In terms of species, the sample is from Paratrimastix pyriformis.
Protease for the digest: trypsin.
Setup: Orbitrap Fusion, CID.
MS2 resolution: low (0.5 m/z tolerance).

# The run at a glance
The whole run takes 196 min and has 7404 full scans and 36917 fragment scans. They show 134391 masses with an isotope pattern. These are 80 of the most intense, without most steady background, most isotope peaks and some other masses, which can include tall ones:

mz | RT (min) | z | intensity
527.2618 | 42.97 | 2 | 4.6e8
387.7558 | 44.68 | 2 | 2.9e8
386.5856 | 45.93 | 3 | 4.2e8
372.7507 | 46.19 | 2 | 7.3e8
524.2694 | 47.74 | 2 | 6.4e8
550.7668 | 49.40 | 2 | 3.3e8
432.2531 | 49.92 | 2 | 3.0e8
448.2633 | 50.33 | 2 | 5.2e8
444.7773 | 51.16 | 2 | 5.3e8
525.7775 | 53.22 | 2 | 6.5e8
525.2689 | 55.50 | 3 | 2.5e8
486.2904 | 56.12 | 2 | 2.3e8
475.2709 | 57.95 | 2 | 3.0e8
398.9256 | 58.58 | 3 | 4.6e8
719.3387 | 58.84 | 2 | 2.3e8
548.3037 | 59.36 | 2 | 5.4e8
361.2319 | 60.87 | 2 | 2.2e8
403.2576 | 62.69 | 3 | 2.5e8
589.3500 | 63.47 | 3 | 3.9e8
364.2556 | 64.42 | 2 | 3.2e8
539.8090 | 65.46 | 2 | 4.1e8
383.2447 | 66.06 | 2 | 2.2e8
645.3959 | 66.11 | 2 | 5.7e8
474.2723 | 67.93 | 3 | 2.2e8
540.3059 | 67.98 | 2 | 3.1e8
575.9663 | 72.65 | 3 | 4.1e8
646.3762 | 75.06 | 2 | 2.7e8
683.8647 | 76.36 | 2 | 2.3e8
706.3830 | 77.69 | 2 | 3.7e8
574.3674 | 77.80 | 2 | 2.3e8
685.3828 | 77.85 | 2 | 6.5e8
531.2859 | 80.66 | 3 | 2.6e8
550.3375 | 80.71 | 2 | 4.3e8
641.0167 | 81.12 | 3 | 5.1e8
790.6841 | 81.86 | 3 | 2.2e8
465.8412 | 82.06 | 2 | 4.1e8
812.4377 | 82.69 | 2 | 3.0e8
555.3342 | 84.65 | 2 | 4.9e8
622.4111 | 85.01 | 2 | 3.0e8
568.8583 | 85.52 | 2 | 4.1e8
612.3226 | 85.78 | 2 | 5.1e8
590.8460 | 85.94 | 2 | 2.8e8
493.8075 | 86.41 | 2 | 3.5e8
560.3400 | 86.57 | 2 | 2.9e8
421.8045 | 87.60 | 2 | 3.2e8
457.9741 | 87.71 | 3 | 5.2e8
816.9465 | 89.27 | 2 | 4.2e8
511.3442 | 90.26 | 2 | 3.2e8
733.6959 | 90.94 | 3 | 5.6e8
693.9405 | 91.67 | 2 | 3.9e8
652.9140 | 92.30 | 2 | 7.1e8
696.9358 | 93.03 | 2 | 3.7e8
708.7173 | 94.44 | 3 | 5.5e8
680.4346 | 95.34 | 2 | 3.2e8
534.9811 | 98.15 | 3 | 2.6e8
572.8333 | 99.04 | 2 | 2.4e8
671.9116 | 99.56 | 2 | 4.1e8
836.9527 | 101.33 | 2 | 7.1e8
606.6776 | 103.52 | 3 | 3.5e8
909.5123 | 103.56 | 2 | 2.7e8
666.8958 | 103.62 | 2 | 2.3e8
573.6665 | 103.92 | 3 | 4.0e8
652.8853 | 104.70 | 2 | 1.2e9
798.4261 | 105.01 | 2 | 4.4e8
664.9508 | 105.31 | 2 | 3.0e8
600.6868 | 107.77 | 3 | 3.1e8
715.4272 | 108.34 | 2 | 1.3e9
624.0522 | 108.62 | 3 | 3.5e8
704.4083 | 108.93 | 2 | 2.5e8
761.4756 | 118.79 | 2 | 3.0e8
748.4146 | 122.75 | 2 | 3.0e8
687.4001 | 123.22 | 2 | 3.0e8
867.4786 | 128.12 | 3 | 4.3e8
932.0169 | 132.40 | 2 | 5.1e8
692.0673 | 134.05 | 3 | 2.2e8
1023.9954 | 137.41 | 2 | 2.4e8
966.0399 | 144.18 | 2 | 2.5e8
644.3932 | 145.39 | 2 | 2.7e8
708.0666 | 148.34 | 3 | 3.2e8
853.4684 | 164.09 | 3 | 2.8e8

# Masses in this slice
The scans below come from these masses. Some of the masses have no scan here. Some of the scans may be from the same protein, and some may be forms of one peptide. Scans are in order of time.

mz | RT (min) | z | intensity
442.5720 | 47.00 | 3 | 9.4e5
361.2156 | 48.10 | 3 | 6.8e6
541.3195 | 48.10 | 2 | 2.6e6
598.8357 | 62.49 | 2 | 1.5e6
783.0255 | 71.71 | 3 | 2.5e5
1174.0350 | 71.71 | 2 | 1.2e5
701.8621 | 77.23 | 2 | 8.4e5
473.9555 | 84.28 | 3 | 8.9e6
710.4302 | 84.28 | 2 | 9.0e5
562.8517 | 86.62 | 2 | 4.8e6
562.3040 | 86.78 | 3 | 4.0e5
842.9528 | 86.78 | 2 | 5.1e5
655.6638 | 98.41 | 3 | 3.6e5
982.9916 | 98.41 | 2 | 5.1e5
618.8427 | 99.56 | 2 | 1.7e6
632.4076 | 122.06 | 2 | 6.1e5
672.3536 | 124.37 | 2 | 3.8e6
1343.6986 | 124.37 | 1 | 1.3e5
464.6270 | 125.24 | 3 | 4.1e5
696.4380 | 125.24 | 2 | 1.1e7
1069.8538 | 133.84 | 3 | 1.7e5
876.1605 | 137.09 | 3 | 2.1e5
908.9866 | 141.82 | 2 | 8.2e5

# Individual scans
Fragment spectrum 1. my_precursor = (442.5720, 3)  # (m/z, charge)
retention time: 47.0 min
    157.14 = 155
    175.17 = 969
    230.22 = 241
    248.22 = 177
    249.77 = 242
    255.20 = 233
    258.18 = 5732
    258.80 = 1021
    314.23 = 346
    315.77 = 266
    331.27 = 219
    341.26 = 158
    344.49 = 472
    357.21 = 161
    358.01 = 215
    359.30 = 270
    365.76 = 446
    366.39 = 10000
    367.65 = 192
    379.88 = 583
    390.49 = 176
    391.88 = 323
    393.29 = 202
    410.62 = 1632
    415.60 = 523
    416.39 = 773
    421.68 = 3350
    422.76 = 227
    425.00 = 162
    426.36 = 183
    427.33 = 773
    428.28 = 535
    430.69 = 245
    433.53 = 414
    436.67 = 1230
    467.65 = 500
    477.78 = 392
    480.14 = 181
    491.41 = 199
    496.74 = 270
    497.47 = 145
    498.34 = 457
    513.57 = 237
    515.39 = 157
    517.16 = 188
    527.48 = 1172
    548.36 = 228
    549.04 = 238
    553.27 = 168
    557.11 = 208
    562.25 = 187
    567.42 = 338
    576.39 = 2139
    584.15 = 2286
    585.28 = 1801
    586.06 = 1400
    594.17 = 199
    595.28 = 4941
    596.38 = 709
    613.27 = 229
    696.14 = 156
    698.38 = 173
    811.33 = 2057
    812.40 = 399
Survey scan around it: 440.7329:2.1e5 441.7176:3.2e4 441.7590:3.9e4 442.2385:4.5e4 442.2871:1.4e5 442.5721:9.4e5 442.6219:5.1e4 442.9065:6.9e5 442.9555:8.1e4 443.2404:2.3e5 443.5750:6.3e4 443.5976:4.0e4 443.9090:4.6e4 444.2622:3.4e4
Suggested sequence: [TMT6plex]-YSDTDALRR
ID confidence: 99%
Annotated peaks: 175.17 [y1], 258.18 [y4++], 314.23 [y2-NH3], 315.77 [y5++], 331.27 [y2], 366.39 [y6++], 393.29 [b1], 436.67 [prec-H2O+++], 576.39 [b8++], 595.28 [b3], 596.38 [b3 iso1], 811.33 [b5], 812.40 [b5 iso1]

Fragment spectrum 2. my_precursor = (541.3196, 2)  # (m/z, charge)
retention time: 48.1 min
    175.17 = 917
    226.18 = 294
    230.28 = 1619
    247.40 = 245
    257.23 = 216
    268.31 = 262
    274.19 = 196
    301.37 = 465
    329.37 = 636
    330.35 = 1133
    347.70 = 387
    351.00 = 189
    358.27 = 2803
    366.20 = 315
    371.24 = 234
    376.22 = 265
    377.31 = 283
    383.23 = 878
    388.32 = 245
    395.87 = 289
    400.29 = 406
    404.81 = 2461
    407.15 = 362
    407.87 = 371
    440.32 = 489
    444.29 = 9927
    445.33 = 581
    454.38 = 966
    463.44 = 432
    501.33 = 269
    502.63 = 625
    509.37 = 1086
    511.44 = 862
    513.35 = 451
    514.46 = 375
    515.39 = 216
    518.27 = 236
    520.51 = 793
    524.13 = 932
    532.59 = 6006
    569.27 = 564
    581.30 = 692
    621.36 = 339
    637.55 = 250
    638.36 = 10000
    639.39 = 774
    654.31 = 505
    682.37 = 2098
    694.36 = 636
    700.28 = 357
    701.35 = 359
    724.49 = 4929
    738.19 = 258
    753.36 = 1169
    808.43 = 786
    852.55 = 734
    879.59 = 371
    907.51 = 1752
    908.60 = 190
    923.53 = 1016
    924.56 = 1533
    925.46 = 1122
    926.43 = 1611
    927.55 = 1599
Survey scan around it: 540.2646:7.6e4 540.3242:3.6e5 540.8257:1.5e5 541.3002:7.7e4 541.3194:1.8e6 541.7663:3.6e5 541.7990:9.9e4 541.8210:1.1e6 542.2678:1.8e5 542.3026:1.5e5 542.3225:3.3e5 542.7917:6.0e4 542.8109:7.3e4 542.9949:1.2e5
Suggested sequence: [TMT6plex]-VDHLNVR
ID confidence: 98%
Annotated peaks: 175.17 [y1], 257.23 [y2-NH3], 274.19 [y2], 329.37 [b1], 371.24 [y3-NH3], 377.31 [y6++], 388.32 [y3], 404.81 [b5++], 444.29 [b2], 445.33 [b2 iso1], 454.38 [b6++], 501.33 [y4], 532.59 [prec-H2O++], 581.30 [b3], 621.36 [y5-NH3], 638.36 [y5], 639.39 [y5 iso1], 694.36 [b4], 753.36 [y6], 808.43 [b5], 907.51 [b6], 908.60 [b6 iso1]

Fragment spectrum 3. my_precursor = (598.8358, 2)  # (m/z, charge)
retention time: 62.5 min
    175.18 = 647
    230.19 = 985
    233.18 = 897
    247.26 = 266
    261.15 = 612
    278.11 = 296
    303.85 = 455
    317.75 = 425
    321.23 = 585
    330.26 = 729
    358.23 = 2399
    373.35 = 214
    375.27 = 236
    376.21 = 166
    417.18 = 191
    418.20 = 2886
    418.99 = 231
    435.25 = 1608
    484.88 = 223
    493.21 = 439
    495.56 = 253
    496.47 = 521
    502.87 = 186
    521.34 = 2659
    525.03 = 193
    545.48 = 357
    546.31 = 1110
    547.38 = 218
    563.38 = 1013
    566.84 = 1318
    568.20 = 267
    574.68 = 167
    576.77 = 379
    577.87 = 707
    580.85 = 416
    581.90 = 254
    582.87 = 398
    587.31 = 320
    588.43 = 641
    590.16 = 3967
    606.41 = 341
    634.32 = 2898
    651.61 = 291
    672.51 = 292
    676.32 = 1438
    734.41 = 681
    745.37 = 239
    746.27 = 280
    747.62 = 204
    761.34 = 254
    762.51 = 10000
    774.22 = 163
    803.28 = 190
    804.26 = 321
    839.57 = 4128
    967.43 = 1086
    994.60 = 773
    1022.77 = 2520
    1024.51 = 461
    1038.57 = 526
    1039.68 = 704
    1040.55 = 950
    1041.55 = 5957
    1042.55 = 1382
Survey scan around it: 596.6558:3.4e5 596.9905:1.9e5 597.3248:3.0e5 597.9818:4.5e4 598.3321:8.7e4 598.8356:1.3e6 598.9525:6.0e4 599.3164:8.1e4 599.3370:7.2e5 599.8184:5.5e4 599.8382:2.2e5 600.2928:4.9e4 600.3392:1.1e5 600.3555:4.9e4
Suggested sequence: [TMT6plex]-QYIQPYR
ID confidence: 98%
Annotated peaks: 175.18 [y1], 321.23 [y2-NH3], 330.26 [a1], 358.23 [b1], 418.20 [y3-NH3], 435.25 [y3], 521.34 [b2], 546.31 [y4-NH3], 547.38 [y4-NH3 iso1], 563.38 [y4], 590.16 [prec-H2O++], 606.41 [a3], 634.32 [b3], 676.32 [y5], 745.37 [b4-NH3], 762.51 [b4], 839.57 [y6], 994.60 [a6], 1022.77 [b6]

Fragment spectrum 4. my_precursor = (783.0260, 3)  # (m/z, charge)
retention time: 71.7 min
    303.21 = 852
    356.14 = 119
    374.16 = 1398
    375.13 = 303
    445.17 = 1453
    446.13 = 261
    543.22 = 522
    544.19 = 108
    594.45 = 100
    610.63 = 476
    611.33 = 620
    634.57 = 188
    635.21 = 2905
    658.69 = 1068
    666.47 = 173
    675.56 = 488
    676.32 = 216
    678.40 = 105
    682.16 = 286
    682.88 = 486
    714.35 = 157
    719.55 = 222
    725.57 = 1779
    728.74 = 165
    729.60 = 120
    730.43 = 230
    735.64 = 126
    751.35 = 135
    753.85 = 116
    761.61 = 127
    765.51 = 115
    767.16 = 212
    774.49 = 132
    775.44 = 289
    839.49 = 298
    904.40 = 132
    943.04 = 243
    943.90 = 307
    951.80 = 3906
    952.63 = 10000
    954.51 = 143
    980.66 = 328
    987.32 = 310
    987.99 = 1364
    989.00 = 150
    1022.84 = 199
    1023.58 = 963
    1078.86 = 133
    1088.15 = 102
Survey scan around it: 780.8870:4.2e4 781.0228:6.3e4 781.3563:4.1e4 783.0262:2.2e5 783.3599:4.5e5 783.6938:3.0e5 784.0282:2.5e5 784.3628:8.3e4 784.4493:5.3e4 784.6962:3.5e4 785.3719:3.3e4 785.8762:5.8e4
Suggested sequence: [Acetyl]-MEAAPQQTVEPQEHADPSPSR
ID confidence: 99%
Annotated peaks: 303.21 [b2], 374.16 [b3], 375.13 [b3 iso1], 445.17 [b4], 543.22 [y5], 544.19 [y5 iso1], 635.21 [y17+++], 658.69 [y18+++], 675.56 [y12++], 775.44 [y14++], 839.49 [y15++], 951.80 [b17++ or y17++]

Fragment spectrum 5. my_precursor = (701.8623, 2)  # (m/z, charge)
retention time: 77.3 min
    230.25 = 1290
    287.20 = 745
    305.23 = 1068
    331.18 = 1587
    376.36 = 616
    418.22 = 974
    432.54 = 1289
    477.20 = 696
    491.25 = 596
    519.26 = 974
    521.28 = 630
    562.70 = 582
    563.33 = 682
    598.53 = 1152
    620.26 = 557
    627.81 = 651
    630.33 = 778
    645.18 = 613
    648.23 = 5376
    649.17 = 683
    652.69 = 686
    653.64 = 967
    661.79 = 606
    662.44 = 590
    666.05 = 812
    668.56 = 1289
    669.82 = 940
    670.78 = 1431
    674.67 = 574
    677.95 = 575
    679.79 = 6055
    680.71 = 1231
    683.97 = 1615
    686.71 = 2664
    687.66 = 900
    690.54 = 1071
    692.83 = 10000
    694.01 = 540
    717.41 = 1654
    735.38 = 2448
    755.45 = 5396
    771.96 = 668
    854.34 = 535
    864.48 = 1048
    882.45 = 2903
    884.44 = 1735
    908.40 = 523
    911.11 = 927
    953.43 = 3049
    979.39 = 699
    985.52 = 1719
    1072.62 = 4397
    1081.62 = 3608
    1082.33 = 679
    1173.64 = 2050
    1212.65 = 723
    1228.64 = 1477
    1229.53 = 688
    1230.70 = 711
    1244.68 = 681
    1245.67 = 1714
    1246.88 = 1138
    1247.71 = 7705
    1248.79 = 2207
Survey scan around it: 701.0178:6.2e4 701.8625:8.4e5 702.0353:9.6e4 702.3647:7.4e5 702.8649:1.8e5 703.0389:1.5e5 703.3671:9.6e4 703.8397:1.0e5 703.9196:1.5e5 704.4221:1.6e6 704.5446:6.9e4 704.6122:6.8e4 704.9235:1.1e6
Suggested sequence: [TMT6plex]-TSTESFAQFR
ID confidence: 99%
Annotated peaks: 305.23 [y2-NH3], 331.18 [b1], 418.22 [b2], 491.25 [a3], 519.26 [b3], 521.28 [y4], 620.26 [a4], 630.33 [b4-H2O], 648.23 [b4], 649.17 [b4 iso1], 668.56 [y5], 692.83 [prec-H2O++], 717.41 [b5-H2O], 735.38 [b5], 755.45 [y6], 864.48 [b6-H2O], 882.45 [b6], 884.44 [y7], 953.43 [b7], 985.52 [y8], 1072.62 [y9], 1081.62 [b8], 1228.64 [b9], 1229.53 [b9 iso1]

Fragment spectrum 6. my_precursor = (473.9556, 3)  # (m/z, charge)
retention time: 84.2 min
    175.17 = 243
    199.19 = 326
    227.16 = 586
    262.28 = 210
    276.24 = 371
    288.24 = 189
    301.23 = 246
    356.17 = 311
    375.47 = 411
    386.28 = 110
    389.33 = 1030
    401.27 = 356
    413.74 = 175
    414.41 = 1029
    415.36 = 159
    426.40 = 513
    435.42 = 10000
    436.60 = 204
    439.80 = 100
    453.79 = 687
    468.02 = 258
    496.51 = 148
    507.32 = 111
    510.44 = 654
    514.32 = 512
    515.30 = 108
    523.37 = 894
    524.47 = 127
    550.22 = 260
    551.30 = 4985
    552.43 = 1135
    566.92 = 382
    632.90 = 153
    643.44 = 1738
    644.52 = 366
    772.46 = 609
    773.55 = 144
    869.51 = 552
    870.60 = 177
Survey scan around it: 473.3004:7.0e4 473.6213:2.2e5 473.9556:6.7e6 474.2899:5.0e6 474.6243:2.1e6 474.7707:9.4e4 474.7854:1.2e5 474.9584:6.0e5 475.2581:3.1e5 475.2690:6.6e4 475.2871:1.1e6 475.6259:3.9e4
Suggested sequence: [TMT6plex]-ALHPEEIIIR
ID confidence: 99%
Annotated peaks: 175.17 [y1], 276.24 [b3++], 288.24 [y2], 301.23 [b1], 389.33 [b5++], 401.27 [y3], 414.41 [b2], 415.36 [b2 iso1], 426.40 [y7-H2O++], 435.42 [y7++], 453.79 [b6++], 468.02 [prec-H2O+++], 510.44 [b7++], 514.32 [y4], 515.30 [y4 iso1], 523.37 [a3], 551.30 [b3], 552.43 [b3 iso1], 566.92 [b8++], 643.44 [y5], 644.52 [y5 iso1], 772.46 [y6], 773.55 [y6 iso1], 869.51 [y7], 870.60 [y7 iso1]

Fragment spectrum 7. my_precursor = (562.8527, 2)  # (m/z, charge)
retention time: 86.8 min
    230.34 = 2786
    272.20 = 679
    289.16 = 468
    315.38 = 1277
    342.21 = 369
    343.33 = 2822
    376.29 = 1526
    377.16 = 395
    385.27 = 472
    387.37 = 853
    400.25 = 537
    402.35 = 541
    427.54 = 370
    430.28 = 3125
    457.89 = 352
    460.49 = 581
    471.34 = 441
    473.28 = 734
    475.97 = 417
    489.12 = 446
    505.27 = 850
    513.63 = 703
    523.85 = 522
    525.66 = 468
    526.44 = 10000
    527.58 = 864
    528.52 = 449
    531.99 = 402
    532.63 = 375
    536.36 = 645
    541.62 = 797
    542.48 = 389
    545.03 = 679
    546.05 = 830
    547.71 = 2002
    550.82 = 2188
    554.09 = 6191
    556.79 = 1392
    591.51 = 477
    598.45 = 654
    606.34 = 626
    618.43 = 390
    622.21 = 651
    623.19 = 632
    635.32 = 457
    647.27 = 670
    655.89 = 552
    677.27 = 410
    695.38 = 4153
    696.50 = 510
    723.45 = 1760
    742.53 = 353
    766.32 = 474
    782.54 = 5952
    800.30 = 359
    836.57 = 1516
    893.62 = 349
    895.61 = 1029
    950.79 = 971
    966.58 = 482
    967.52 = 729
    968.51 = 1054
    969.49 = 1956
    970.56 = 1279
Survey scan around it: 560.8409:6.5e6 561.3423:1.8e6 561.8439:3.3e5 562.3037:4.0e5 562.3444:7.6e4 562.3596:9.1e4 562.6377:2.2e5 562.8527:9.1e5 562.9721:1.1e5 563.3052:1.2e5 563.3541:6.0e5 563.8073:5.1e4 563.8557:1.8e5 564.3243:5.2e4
Suggested sequence: [TMT6plex]-LSPPVIGGR
ID confidence: 99%
Annotated peaks: 272.20 [y3-NH3], 289.16 [y3], 315.38 [a1], 343.33 [b1], 385.27 [y4-NH3], 430.28 [b2], 554.09 [prec-H2O++], 598.45 [y6], 606.34 [b4-H2O], 695.38 [y7], 696.50 [y7 iso1], 723.45 [b5], 782.54 [y8], 836.57 [b6], 893.62 [b7], 950.79 [b8]

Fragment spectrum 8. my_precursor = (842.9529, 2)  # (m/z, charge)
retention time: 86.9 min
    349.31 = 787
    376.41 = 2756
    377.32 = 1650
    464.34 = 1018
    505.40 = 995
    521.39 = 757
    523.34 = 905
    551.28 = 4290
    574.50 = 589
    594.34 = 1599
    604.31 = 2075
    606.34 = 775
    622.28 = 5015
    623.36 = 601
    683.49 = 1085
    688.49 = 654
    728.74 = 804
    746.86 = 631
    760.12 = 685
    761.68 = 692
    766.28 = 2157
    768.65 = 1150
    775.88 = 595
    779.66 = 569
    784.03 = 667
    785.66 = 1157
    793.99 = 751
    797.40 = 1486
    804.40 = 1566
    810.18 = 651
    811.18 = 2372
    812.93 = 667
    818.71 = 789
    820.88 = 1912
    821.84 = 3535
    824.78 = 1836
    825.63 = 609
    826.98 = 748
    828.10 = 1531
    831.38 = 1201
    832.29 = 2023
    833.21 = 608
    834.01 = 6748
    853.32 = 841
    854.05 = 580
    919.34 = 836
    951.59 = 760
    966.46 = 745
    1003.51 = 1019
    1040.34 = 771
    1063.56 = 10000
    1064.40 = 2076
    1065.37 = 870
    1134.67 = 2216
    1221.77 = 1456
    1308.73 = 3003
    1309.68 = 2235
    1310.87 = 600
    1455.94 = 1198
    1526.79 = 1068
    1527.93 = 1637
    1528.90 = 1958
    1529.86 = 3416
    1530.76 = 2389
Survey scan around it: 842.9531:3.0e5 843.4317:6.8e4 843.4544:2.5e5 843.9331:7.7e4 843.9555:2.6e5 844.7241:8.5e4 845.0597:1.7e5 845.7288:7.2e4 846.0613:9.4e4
Suggested sequence: [TMT6plex]-FSSAPLSC[Carbamidomethyl]TEK[TMT6plex]
ID confidence: 99%
Annotated peaks: 349.31 [a1], 376.41 [y1], 464.34 [b2], 505.40 [y2], 523.34 [a3], 551.28 [b3], 594.34 [a4], 604.31 [b4-H2O], 606.34 [y3], 622.28 [b4], 623.36 [b4 iso1], 766.28 [y4], 832.29 [b6], 833.21 [b6 iso1], 834.01 [prec-H2O++], 853.32 [y5], 919.34 [b7], 966.46 [y6], 1063.56 [y7], 1064.40 [y7 iso1], 1134.67 [y8], 1221.77 [y9], 1308.73 [y10]

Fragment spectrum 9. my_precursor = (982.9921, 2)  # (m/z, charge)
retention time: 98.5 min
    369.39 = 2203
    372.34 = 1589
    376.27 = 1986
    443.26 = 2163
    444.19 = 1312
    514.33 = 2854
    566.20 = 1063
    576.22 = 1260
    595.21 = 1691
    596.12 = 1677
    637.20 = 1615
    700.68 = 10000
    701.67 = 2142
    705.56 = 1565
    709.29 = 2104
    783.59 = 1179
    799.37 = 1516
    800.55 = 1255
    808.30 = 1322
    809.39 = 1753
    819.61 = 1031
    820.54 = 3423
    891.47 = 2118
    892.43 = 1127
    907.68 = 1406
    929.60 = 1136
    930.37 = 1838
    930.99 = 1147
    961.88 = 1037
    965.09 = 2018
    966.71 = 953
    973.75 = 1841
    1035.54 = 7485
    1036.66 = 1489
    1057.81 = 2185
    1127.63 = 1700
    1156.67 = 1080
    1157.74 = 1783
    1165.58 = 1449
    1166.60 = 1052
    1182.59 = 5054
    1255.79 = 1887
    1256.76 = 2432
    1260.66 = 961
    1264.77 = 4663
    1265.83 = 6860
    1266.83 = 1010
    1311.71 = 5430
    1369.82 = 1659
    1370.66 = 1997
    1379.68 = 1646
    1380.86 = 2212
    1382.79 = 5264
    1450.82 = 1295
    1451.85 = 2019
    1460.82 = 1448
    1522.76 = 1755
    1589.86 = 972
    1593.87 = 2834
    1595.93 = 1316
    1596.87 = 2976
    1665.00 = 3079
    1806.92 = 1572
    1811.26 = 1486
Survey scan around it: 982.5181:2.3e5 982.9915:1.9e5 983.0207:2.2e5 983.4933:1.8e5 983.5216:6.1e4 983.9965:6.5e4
Suggested sequence: NGVQALAEFGSADEAEK[TMT6plex]
ID confidence: 99%
Annotated peaks: 376.27 [y1], 705.56 [y4], 820.54 [y5], 891.47 [y6], 892.43 [y6 iso1], 930.37 [b9], 1035.54 [y8], 1036.66 [y8 iso1], 1127.63 [b12-H2O], 1165.58 [y9-NH3], 1166.60 [y9-NH3 iso1], 1182.59 [y9], 1260.66 [b13], 1311.71 [y10], 1382.79 [y11], 1460.82 [b15], 1589.86 [b16]

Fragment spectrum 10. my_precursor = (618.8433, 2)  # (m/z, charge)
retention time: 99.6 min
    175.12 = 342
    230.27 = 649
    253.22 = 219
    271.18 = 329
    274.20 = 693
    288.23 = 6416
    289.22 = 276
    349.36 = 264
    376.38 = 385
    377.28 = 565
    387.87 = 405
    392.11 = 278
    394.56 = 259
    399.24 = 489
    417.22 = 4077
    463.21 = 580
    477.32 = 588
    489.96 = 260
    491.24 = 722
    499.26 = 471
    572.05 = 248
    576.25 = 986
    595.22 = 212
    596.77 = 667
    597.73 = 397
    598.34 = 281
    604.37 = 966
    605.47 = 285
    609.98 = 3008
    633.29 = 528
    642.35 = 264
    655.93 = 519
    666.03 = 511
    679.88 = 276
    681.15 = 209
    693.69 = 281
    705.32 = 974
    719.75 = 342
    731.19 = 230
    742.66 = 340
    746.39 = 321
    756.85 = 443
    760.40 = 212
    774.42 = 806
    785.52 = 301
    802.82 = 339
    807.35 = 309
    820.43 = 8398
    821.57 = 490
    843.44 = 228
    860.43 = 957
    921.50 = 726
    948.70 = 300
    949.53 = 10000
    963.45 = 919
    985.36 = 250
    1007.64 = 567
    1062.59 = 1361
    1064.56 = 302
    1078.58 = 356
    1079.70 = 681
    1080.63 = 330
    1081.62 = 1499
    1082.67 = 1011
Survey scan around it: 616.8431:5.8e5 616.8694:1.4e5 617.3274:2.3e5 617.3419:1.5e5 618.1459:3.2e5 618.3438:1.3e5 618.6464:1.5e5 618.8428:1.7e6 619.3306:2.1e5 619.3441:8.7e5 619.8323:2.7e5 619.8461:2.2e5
Suggested sequence: [TMT6plex]-FNITDEIR
ID confidence: 99%
Annotated peaks: 175.12 [y1], 271.18 [y2-NH3], 288.23 [y2], 377.28 [b1], 399.24 [y3-H2O], 417.22 [y3], 463.21 [a2], 491.24 [b2], 576.25 [a3], 604.37 [b3], 605.47 [b3 iso1], 609.98 [prec-H2O++], 633.29 [y5], 705.32 [b4], 746.39 [y6], 820.43 [b5], 821.57 [b5 iso1], 843.44 [y7-NH3], 860.43 [y7], 921.50 [a6], 949.53 [b6], 1062.59 [b7]

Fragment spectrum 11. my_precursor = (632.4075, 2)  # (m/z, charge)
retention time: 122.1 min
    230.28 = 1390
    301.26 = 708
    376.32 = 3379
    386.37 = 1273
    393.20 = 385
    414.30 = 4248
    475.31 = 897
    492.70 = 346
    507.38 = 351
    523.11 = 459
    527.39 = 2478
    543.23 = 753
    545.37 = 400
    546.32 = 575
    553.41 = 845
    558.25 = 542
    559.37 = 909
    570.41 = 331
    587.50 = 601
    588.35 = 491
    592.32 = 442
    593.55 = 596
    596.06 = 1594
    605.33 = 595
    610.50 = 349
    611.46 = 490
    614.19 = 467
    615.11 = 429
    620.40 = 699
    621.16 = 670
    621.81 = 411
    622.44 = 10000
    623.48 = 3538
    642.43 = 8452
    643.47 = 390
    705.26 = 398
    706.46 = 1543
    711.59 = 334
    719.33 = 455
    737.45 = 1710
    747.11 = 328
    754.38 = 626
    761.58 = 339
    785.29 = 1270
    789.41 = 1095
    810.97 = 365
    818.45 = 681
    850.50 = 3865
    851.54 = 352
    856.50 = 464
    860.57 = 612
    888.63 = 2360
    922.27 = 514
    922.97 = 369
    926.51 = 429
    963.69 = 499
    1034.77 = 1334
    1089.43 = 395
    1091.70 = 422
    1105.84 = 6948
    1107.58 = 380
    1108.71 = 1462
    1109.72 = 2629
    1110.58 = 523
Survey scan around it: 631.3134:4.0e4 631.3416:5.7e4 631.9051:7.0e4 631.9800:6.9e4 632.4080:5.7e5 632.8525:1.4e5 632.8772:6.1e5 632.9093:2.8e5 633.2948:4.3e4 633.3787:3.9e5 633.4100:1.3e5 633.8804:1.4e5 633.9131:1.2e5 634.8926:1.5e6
Suggested sequence: [TMT6plex]-AILDFVK[TMT6plex]
ID confidence: 99%
Annotated peaks: 301.26 [b1], 376.32 [y1], 386.37 [a2], 414.30 [b2], 475.31 [y2], 527.39 [b3], 605.33 [y3-NH3], 622.44 [y3], 642.43 [b4], 643.47 [b4 iso1], 737.45 [y4], 789.41 [b5], 850.50 [y5], 851.54 [y5 iso1], 860.57 [a6], 888.63 [b6], 963.69 [y6]

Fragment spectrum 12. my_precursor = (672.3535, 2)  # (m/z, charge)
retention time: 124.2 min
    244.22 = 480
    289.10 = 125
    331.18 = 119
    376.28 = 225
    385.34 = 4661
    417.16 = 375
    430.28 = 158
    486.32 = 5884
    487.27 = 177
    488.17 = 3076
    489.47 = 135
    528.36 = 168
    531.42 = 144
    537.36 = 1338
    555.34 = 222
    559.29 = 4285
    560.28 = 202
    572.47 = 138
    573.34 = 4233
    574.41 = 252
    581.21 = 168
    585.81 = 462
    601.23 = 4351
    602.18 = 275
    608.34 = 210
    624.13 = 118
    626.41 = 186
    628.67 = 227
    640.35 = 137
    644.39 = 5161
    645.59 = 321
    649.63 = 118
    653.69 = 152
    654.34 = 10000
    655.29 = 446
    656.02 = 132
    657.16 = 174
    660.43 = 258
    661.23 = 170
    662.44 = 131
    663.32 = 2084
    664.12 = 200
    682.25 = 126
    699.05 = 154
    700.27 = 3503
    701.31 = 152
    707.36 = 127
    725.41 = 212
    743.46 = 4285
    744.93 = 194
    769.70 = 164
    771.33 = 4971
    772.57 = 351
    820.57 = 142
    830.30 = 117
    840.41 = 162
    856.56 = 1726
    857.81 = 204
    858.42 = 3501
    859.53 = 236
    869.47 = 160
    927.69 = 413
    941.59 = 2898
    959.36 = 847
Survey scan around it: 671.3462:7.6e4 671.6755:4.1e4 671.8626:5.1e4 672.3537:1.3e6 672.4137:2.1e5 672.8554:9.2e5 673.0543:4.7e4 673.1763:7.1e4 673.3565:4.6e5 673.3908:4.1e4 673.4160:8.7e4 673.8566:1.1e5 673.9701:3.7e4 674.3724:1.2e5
Suggested sequence: [Acetyl]-MDQAIVASTPLR
ID confidence: 99%
Annotated peaks: 385.34 [y3], 417.16 [b3], 486.32 [y4], 487.27 [y4 iso1], 488.17 [b4], 555.34 [y5-H2O], 573.34 [y5], 574.41 [y5 iso1], 585.81 [y11++], 601.23 [b5], 602.18 [b5 iso1], 644.39 [y6], 645.59 [y6 iso1], 663.32 [prec-H2O++], 700.27 [b6], 701.31 [b6 iso1], 725.41 [y7-H2O], 743.46 [y7], 771.33 [b7], 856.56 [y8], 858.42 [b8], 859.53 [b8 iso1], 927.69 [y9], 941.59 [b9-H2O], 959.36 [b9]

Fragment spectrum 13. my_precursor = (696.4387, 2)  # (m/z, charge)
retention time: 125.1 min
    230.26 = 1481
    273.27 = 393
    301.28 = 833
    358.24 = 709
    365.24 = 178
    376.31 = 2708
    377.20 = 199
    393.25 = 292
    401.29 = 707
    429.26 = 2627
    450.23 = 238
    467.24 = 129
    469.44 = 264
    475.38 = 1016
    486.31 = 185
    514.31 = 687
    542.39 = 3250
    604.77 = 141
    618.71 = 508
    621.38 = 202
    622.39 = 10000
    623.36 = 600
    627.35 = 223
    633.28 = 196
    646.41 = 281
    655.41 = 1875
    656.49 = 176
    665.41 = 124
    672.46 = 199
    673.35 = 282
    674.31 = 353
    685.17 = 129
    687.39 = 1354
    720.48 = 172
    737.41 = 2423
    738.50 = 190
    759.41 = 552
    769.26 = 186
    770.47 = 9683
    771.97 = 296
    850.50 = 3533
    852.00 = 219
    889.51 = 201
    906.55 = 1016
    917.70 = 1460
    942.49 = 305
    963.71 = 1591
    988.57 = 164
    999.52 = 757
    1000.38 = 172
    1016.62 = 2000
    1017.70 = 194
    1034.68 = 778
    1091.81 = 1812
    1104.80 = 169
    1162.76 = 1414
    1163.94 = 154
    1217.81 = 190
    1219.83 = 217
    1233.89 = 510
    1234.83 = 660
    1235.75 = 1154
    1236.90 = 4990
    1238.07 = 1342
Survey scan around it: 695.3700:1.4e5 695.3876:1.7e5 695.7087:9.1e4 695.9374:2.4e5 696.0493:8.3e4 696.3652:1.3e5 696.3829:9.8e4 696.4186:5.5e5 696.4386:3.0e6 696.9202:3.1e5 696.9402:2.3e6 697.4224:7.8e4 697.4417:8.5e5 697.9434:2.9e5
Relative to scan 11, this peptide measures about 128.06 Da heavier. Shared peaks include scan 11's b1, y1, y2, y3, y4, y5 and y6. Shifted by that mass: scan 11's b2 to 542.39 (b4 here), b3 to 655.41 (b5 here), b4 to 770.47 (b6 here), b5 to 917.70 (b7 here), b6 to 1016.62 (b8 here).
Suggested sequence: [TMT6plex]-AGAILDFVK[TMT6plex]
ID confidence: 99%
Annotated peaks: 273.27 [a1], 301.28 [b1], 358.24 [b2], 376.31 [y1], 377.20 [y1 iso1], 401.29 [a3], 429.26 [b3], 475.38 [y2], 514.31 [a4], 542.39 [b4], 622.39 [y3], 623.36 [y3 iso1], 655.41 [b5], 656.49 [b5 iso1], 687.39 [prec-H2O++], 737.41 [y4], 738.50 [y4 iso1], 770.47 [b6], 850.50 [y5], 889.51 [a7], 917.70 [b7], 963.71 [y6], 1016.62 [b8], 1034.68 [y7], 1091.81 [y8]

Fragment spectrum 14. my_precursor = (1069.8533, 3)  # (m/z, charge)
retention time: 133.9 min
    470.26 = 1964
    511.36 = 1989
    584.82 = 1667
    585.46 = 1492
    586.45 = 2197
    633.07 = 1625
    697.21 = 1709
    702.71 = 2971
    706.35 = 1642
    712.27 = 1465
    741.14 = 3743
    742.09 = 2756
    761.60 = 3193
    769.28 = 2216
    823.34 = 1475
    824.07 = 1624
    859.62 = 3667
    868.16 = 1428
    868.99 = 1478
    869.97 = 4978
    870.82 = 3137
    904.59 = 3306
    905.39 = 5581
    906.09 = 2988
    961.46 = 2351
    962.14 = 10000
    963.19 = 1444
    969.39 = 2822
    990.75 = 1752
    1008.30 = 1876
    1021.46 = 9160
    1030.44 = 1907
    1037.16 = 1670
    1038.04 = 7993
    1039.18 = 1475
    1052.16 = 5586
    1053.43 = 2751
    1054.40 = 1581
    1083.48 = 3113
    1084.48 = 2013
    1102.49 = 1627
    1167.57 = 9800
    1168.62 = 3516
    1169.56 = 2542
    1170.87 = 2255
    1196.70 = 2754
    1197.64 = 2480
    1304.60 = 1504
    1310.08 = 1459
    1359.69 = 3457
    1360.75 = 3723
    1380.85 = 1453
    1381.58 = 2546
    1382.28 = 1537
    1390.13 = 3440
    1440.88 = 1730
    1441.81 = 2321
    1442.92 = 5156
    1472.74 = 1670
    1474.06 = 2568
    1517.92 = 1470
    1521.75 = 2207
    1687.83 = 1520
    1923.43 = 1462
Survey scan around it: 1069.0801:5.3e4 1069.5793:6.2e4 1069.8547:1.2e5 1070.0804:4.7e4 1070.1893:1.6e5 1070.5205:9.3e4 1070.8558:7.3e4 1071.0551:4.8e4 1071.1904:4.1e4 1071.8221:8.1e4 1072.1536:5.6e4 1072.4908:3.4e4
Suggested sequence: [TMT6plex]-GLEYMNDDPSAVDVLYLNVTEEHQAR
ID confidence: 90%
Annotated peaks: 511.36 [y4], 761.60 [b12++], 769.28 [y6], 823.34 [b5], 859.62 [b14-H2O++], 969.39 [y8], 1021.46 [y18++], 1083.48 [y9], 1084.48 [y9 iso1], 1167.57 [b8], 1168.62 [b8 iso1], 1196.70 [y10], 1197.64 [y10 iso1], 1359.69 [y11], 1472.74 [y12], 1521.75 [b12]

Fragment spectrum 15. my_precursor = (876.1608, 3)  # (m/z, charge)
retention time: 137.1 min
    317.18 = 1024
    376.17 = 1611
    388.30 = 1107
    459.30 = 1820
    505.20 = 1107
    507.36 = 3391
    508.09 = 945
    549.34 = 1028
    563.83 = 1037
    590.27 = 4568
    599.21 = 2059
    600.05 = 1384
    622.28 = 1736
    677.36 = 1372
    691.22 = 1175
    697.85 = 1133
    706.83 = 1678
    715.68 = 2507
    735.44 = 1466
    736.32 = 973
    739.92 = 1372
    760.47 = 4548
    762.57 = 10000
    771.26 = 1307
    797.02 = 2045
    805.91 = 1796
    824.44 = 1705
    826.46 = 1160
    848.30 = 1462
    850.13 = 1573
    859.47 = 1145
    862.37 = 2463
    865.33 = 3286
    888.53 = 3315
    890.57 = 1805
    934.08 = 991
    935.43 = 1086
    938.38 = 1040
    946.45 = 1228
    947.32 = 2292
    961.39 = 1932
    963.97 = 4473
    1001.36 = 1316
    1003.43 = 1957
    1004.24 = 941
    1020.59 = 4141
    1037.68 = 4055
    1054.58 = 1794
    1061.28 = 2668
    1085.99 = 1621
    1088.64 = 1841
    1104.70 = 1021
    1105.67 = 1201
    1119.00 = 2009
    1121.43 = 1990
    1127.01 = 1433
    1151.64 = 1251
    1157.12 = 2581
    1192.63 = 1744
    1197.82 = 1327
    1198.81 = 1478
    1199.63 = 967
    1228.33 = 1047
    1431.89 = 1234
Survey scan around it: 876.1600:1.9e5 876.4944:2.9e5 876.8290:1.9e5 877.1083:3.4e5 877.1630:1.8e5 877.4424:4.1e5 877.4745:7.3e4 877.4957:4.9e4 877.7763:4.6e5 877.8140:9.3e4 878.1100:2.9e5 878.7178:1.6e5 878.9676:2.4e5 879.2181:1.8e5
Suggested sequence: [TMT6plex]-RDQLAAELAPIDQQLLDMK[TMT6plex]
ID confidence: 70%
Annotated peaks: 376.17 [y1], 507.36 [y2], 563.83 [b8++], 590.27 [b9-H2O++], 599.21 [b9++], 622.28 [y3], 715.68 [y10++], 735.44 [y4], 946.45 [b15++], 1003.43 [b16++], 1104.70 [y7], 1121.43 [y18++], 1197.82 [b9]

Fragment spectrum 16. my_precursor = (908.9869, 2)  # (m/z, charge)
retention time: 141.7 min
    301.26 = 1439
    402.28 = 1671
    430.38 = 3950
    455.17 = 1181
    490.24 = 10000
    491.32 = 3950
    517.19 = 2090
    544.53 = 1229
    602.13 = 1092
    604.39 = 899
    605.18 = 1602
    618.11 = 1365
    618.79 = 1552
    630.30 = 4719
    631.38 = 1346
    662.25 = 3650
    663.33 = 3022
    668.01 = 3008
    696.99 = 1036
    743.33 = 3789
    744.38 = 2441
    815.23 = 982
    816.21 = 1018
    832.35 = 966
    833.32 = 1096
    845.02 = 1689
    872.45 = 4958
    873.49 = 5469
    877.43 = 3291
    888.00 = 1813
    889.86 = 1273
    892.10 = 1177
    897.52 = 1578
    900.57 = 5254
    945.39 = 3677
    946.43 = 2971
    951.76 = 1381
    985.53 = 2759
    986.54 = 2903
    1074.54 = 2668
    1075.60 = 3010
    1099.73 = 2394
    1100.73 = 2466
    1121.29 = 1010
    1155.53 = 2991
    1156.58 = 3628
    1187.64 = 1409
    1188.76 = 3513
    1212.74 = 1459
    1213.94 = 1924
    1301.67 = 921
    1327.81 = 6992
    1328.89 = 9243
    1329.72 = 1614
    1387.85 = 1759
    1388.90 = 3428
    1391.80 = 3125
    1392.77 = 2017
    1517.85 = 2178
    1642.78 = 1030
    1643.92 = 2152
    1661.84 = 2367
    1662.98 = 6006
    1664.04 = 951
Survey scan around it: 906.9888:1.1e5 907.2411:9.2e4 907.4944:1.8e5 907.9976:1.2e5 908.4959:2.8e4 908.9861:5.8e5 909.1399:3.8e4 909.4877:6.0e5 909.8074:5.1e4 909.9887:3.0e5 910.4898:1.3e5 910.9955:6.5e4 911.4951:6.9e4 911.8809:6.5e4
Suggested sequence: [TMT6plex]-AESLLELNIDWER
ID confidence: 99%
Annotated peaks: 301.26 [b1], 402.28 [a2], 430.38 [b2], 490.24 [y3], 491.32 [y3 iso1], 517.19 [b3], 605.18 [y4], 630.30 [b4], 631.38 [b4 iso1], 743.33 [b5], 832.35 [y6], 872.45 [b6], 945.39 [y7], 985.53 [b7], 1074.54 [y8], 1099.73 [b8], 1187.64 [y9], 1212.74 [b9], 1327.81 [b10], 1642.78 [b12]

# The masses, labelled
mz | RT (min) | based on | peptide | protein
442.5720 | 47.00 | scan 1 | [TMT6plex]-YSDTDALRR | 26S proteasome non-ATPase regulatory subunit 6 (A0ABQ8UVM7)
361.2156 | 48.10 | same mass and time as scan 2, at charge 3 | [TMT6plex]-VDHLNVR | Heterogeneous nuclear ribonucleoprotein L (A0ABQ8UKL2)
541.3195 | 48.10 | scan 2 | [TMT6plex]-VDHLNVR | Heterogeneous nuclear ribonucleoprotein L (A0ABQ8UKL2)
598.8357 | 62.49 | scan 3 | [TMT6plex]-QYIQPYR | 26S proteasome non-ATPase regulatory subunit 6 (A0ABQ8UVM7)
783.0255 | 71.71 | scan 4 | [Acetyl]-MEAAPQQTVEPQEHADPSPSR | Heterogeneous nuclear ribonucleoprotein L (A0ABQ8UKL2)
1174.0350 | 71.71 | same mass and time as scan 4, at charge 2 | [Acetyl]-MEAAPQQTVEPQEHADPSPSR | Heterogeneous nuclear ribonucleoprotein L (A0ABQ8UKL2)
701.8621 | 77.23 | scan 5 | [TMT6plex]-TSTESFAQFR | 26S proteasome non-ATPase regulatory subunit 6 (A0ABQ8UVM7)
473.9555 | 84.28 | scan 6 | [TMT6plex]-ALHPEEIIIR | 26S proteasome non-ATPase regulatory subunit 6 (A0ABQ8UVM7)
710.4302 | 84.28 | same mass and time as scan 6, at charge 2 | [TMT6plex]-ALHPEEIIIR | 26S proteasome non-ATPase regulatory subunit 6 (A0ABQ8UVM7)
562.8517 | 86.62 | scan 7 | [TMT6plex]-LSPPVIGGR | Heterogeneous nuclear ribonucleoprotein L (A0ABQ8UKL2)
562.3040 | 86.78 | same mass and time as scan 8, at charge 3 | [TMT6plex]-FSSAPLSC[Carbamidomethyl]TEK[TMT6plex] | Heterogeneous nuclear ribonucleoprotein L (A0ABQ8UKL2)
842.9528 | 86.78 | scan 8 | [TMT6plex]-FSSAPLSC[Carbamidomethyl]TEK[TMT6plex] | Heterogeneous nuclear ribonucleoprotein L (A0ABQ8UKL2)
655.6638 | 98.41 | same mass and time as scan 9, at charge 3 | NGVQALAEFGSADEAEK[TMT6plex] | Heterogeneous nuclear ribonucleoprotein L (A0ABQ8UKL2)
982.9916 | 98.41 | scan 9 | NGVQALAEFGSADEAEK[TMT6plex] | Heterogeneous nuclear ribonucleoprotein L (A0ABQ8UKL2)
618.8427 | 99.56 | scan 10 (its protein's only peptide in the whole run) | [TMT6plex]-FNITDEIR | Cathepsin L2 (A0ABQ8URS4) (rests on one peptide)
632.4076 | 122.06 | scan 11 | [TMT6plex]-AILDFVK[TMT6plex] | 26S proteasome non-ATPase regulatory subunit 6 (A0ABQ8UVM7)
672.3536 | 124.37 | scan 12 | [Acetyl]-MDQAIVASTPLR | 26S proteasome non-ATPase regulatory subunit 6 (A0ABQ8UVM7)
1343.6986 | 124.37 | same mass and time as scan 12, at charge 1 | [Acetyl]-MDQAIVASTPLR | 26S proteasome non-ATPase regulatory subunit 6 (A0ABQ8UVM7)
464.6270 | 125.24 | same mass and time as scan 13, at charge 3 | [TMT6plex]-AGAILDFVK[TMT6plex] | 26S proteasome non-ATPase regulatory subunit 6 (A0ABQ8UVM7)
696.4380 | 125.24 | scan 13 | [TMT6plex]-AGAILDFVK[TMT6plex] | 26S proteasome non-ATPase regulatory subunit 6 (A0ABQ8UVM7)
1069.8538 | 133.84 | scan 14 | [TMT6plex]-GLEYMNDDPSAVDVLYLNVTEEHQAR | Activating signal cointegrator 1 complex subunit 1 (A0ABQ8UKS3)
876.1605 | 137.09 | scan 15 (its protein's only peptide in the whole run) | [TMT6plex]-RDQLAAELAPIDQQLLDMK[TMT6plex] (uncertain) | Kinesin motor domain (A0ABQ8UN92), if the peptide is right (rests on one peptide)
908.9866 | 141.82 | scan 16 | [TMT6plex]-AESLLELNIDWER | 26S proteasome non-ATPase regulatory subunit 6 (A0ABQ8UVM7)

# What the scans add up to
- Scans 1, 3, 5, 6, 11, 12, 13 and 16: 8 peptides of 26S proteasome non-ATPase regulatory subunit 6 (PAPYR_412, A0ABQ8UVM7). These scans cover residues 1-12, 32-51, 114-122, 289-297, 302-314 and 444-450 of its 525 residues.
- Scans 2, 4, 7, 8 and 9: 5 peptides of Heterogeneous nuclear ribonucleoprotein L (PAPYR_4141, A0ABQ8UKL2). These scans cover residues 1-21, 77-85, 157-173, 197-203 and 436-446 of its 530 residues.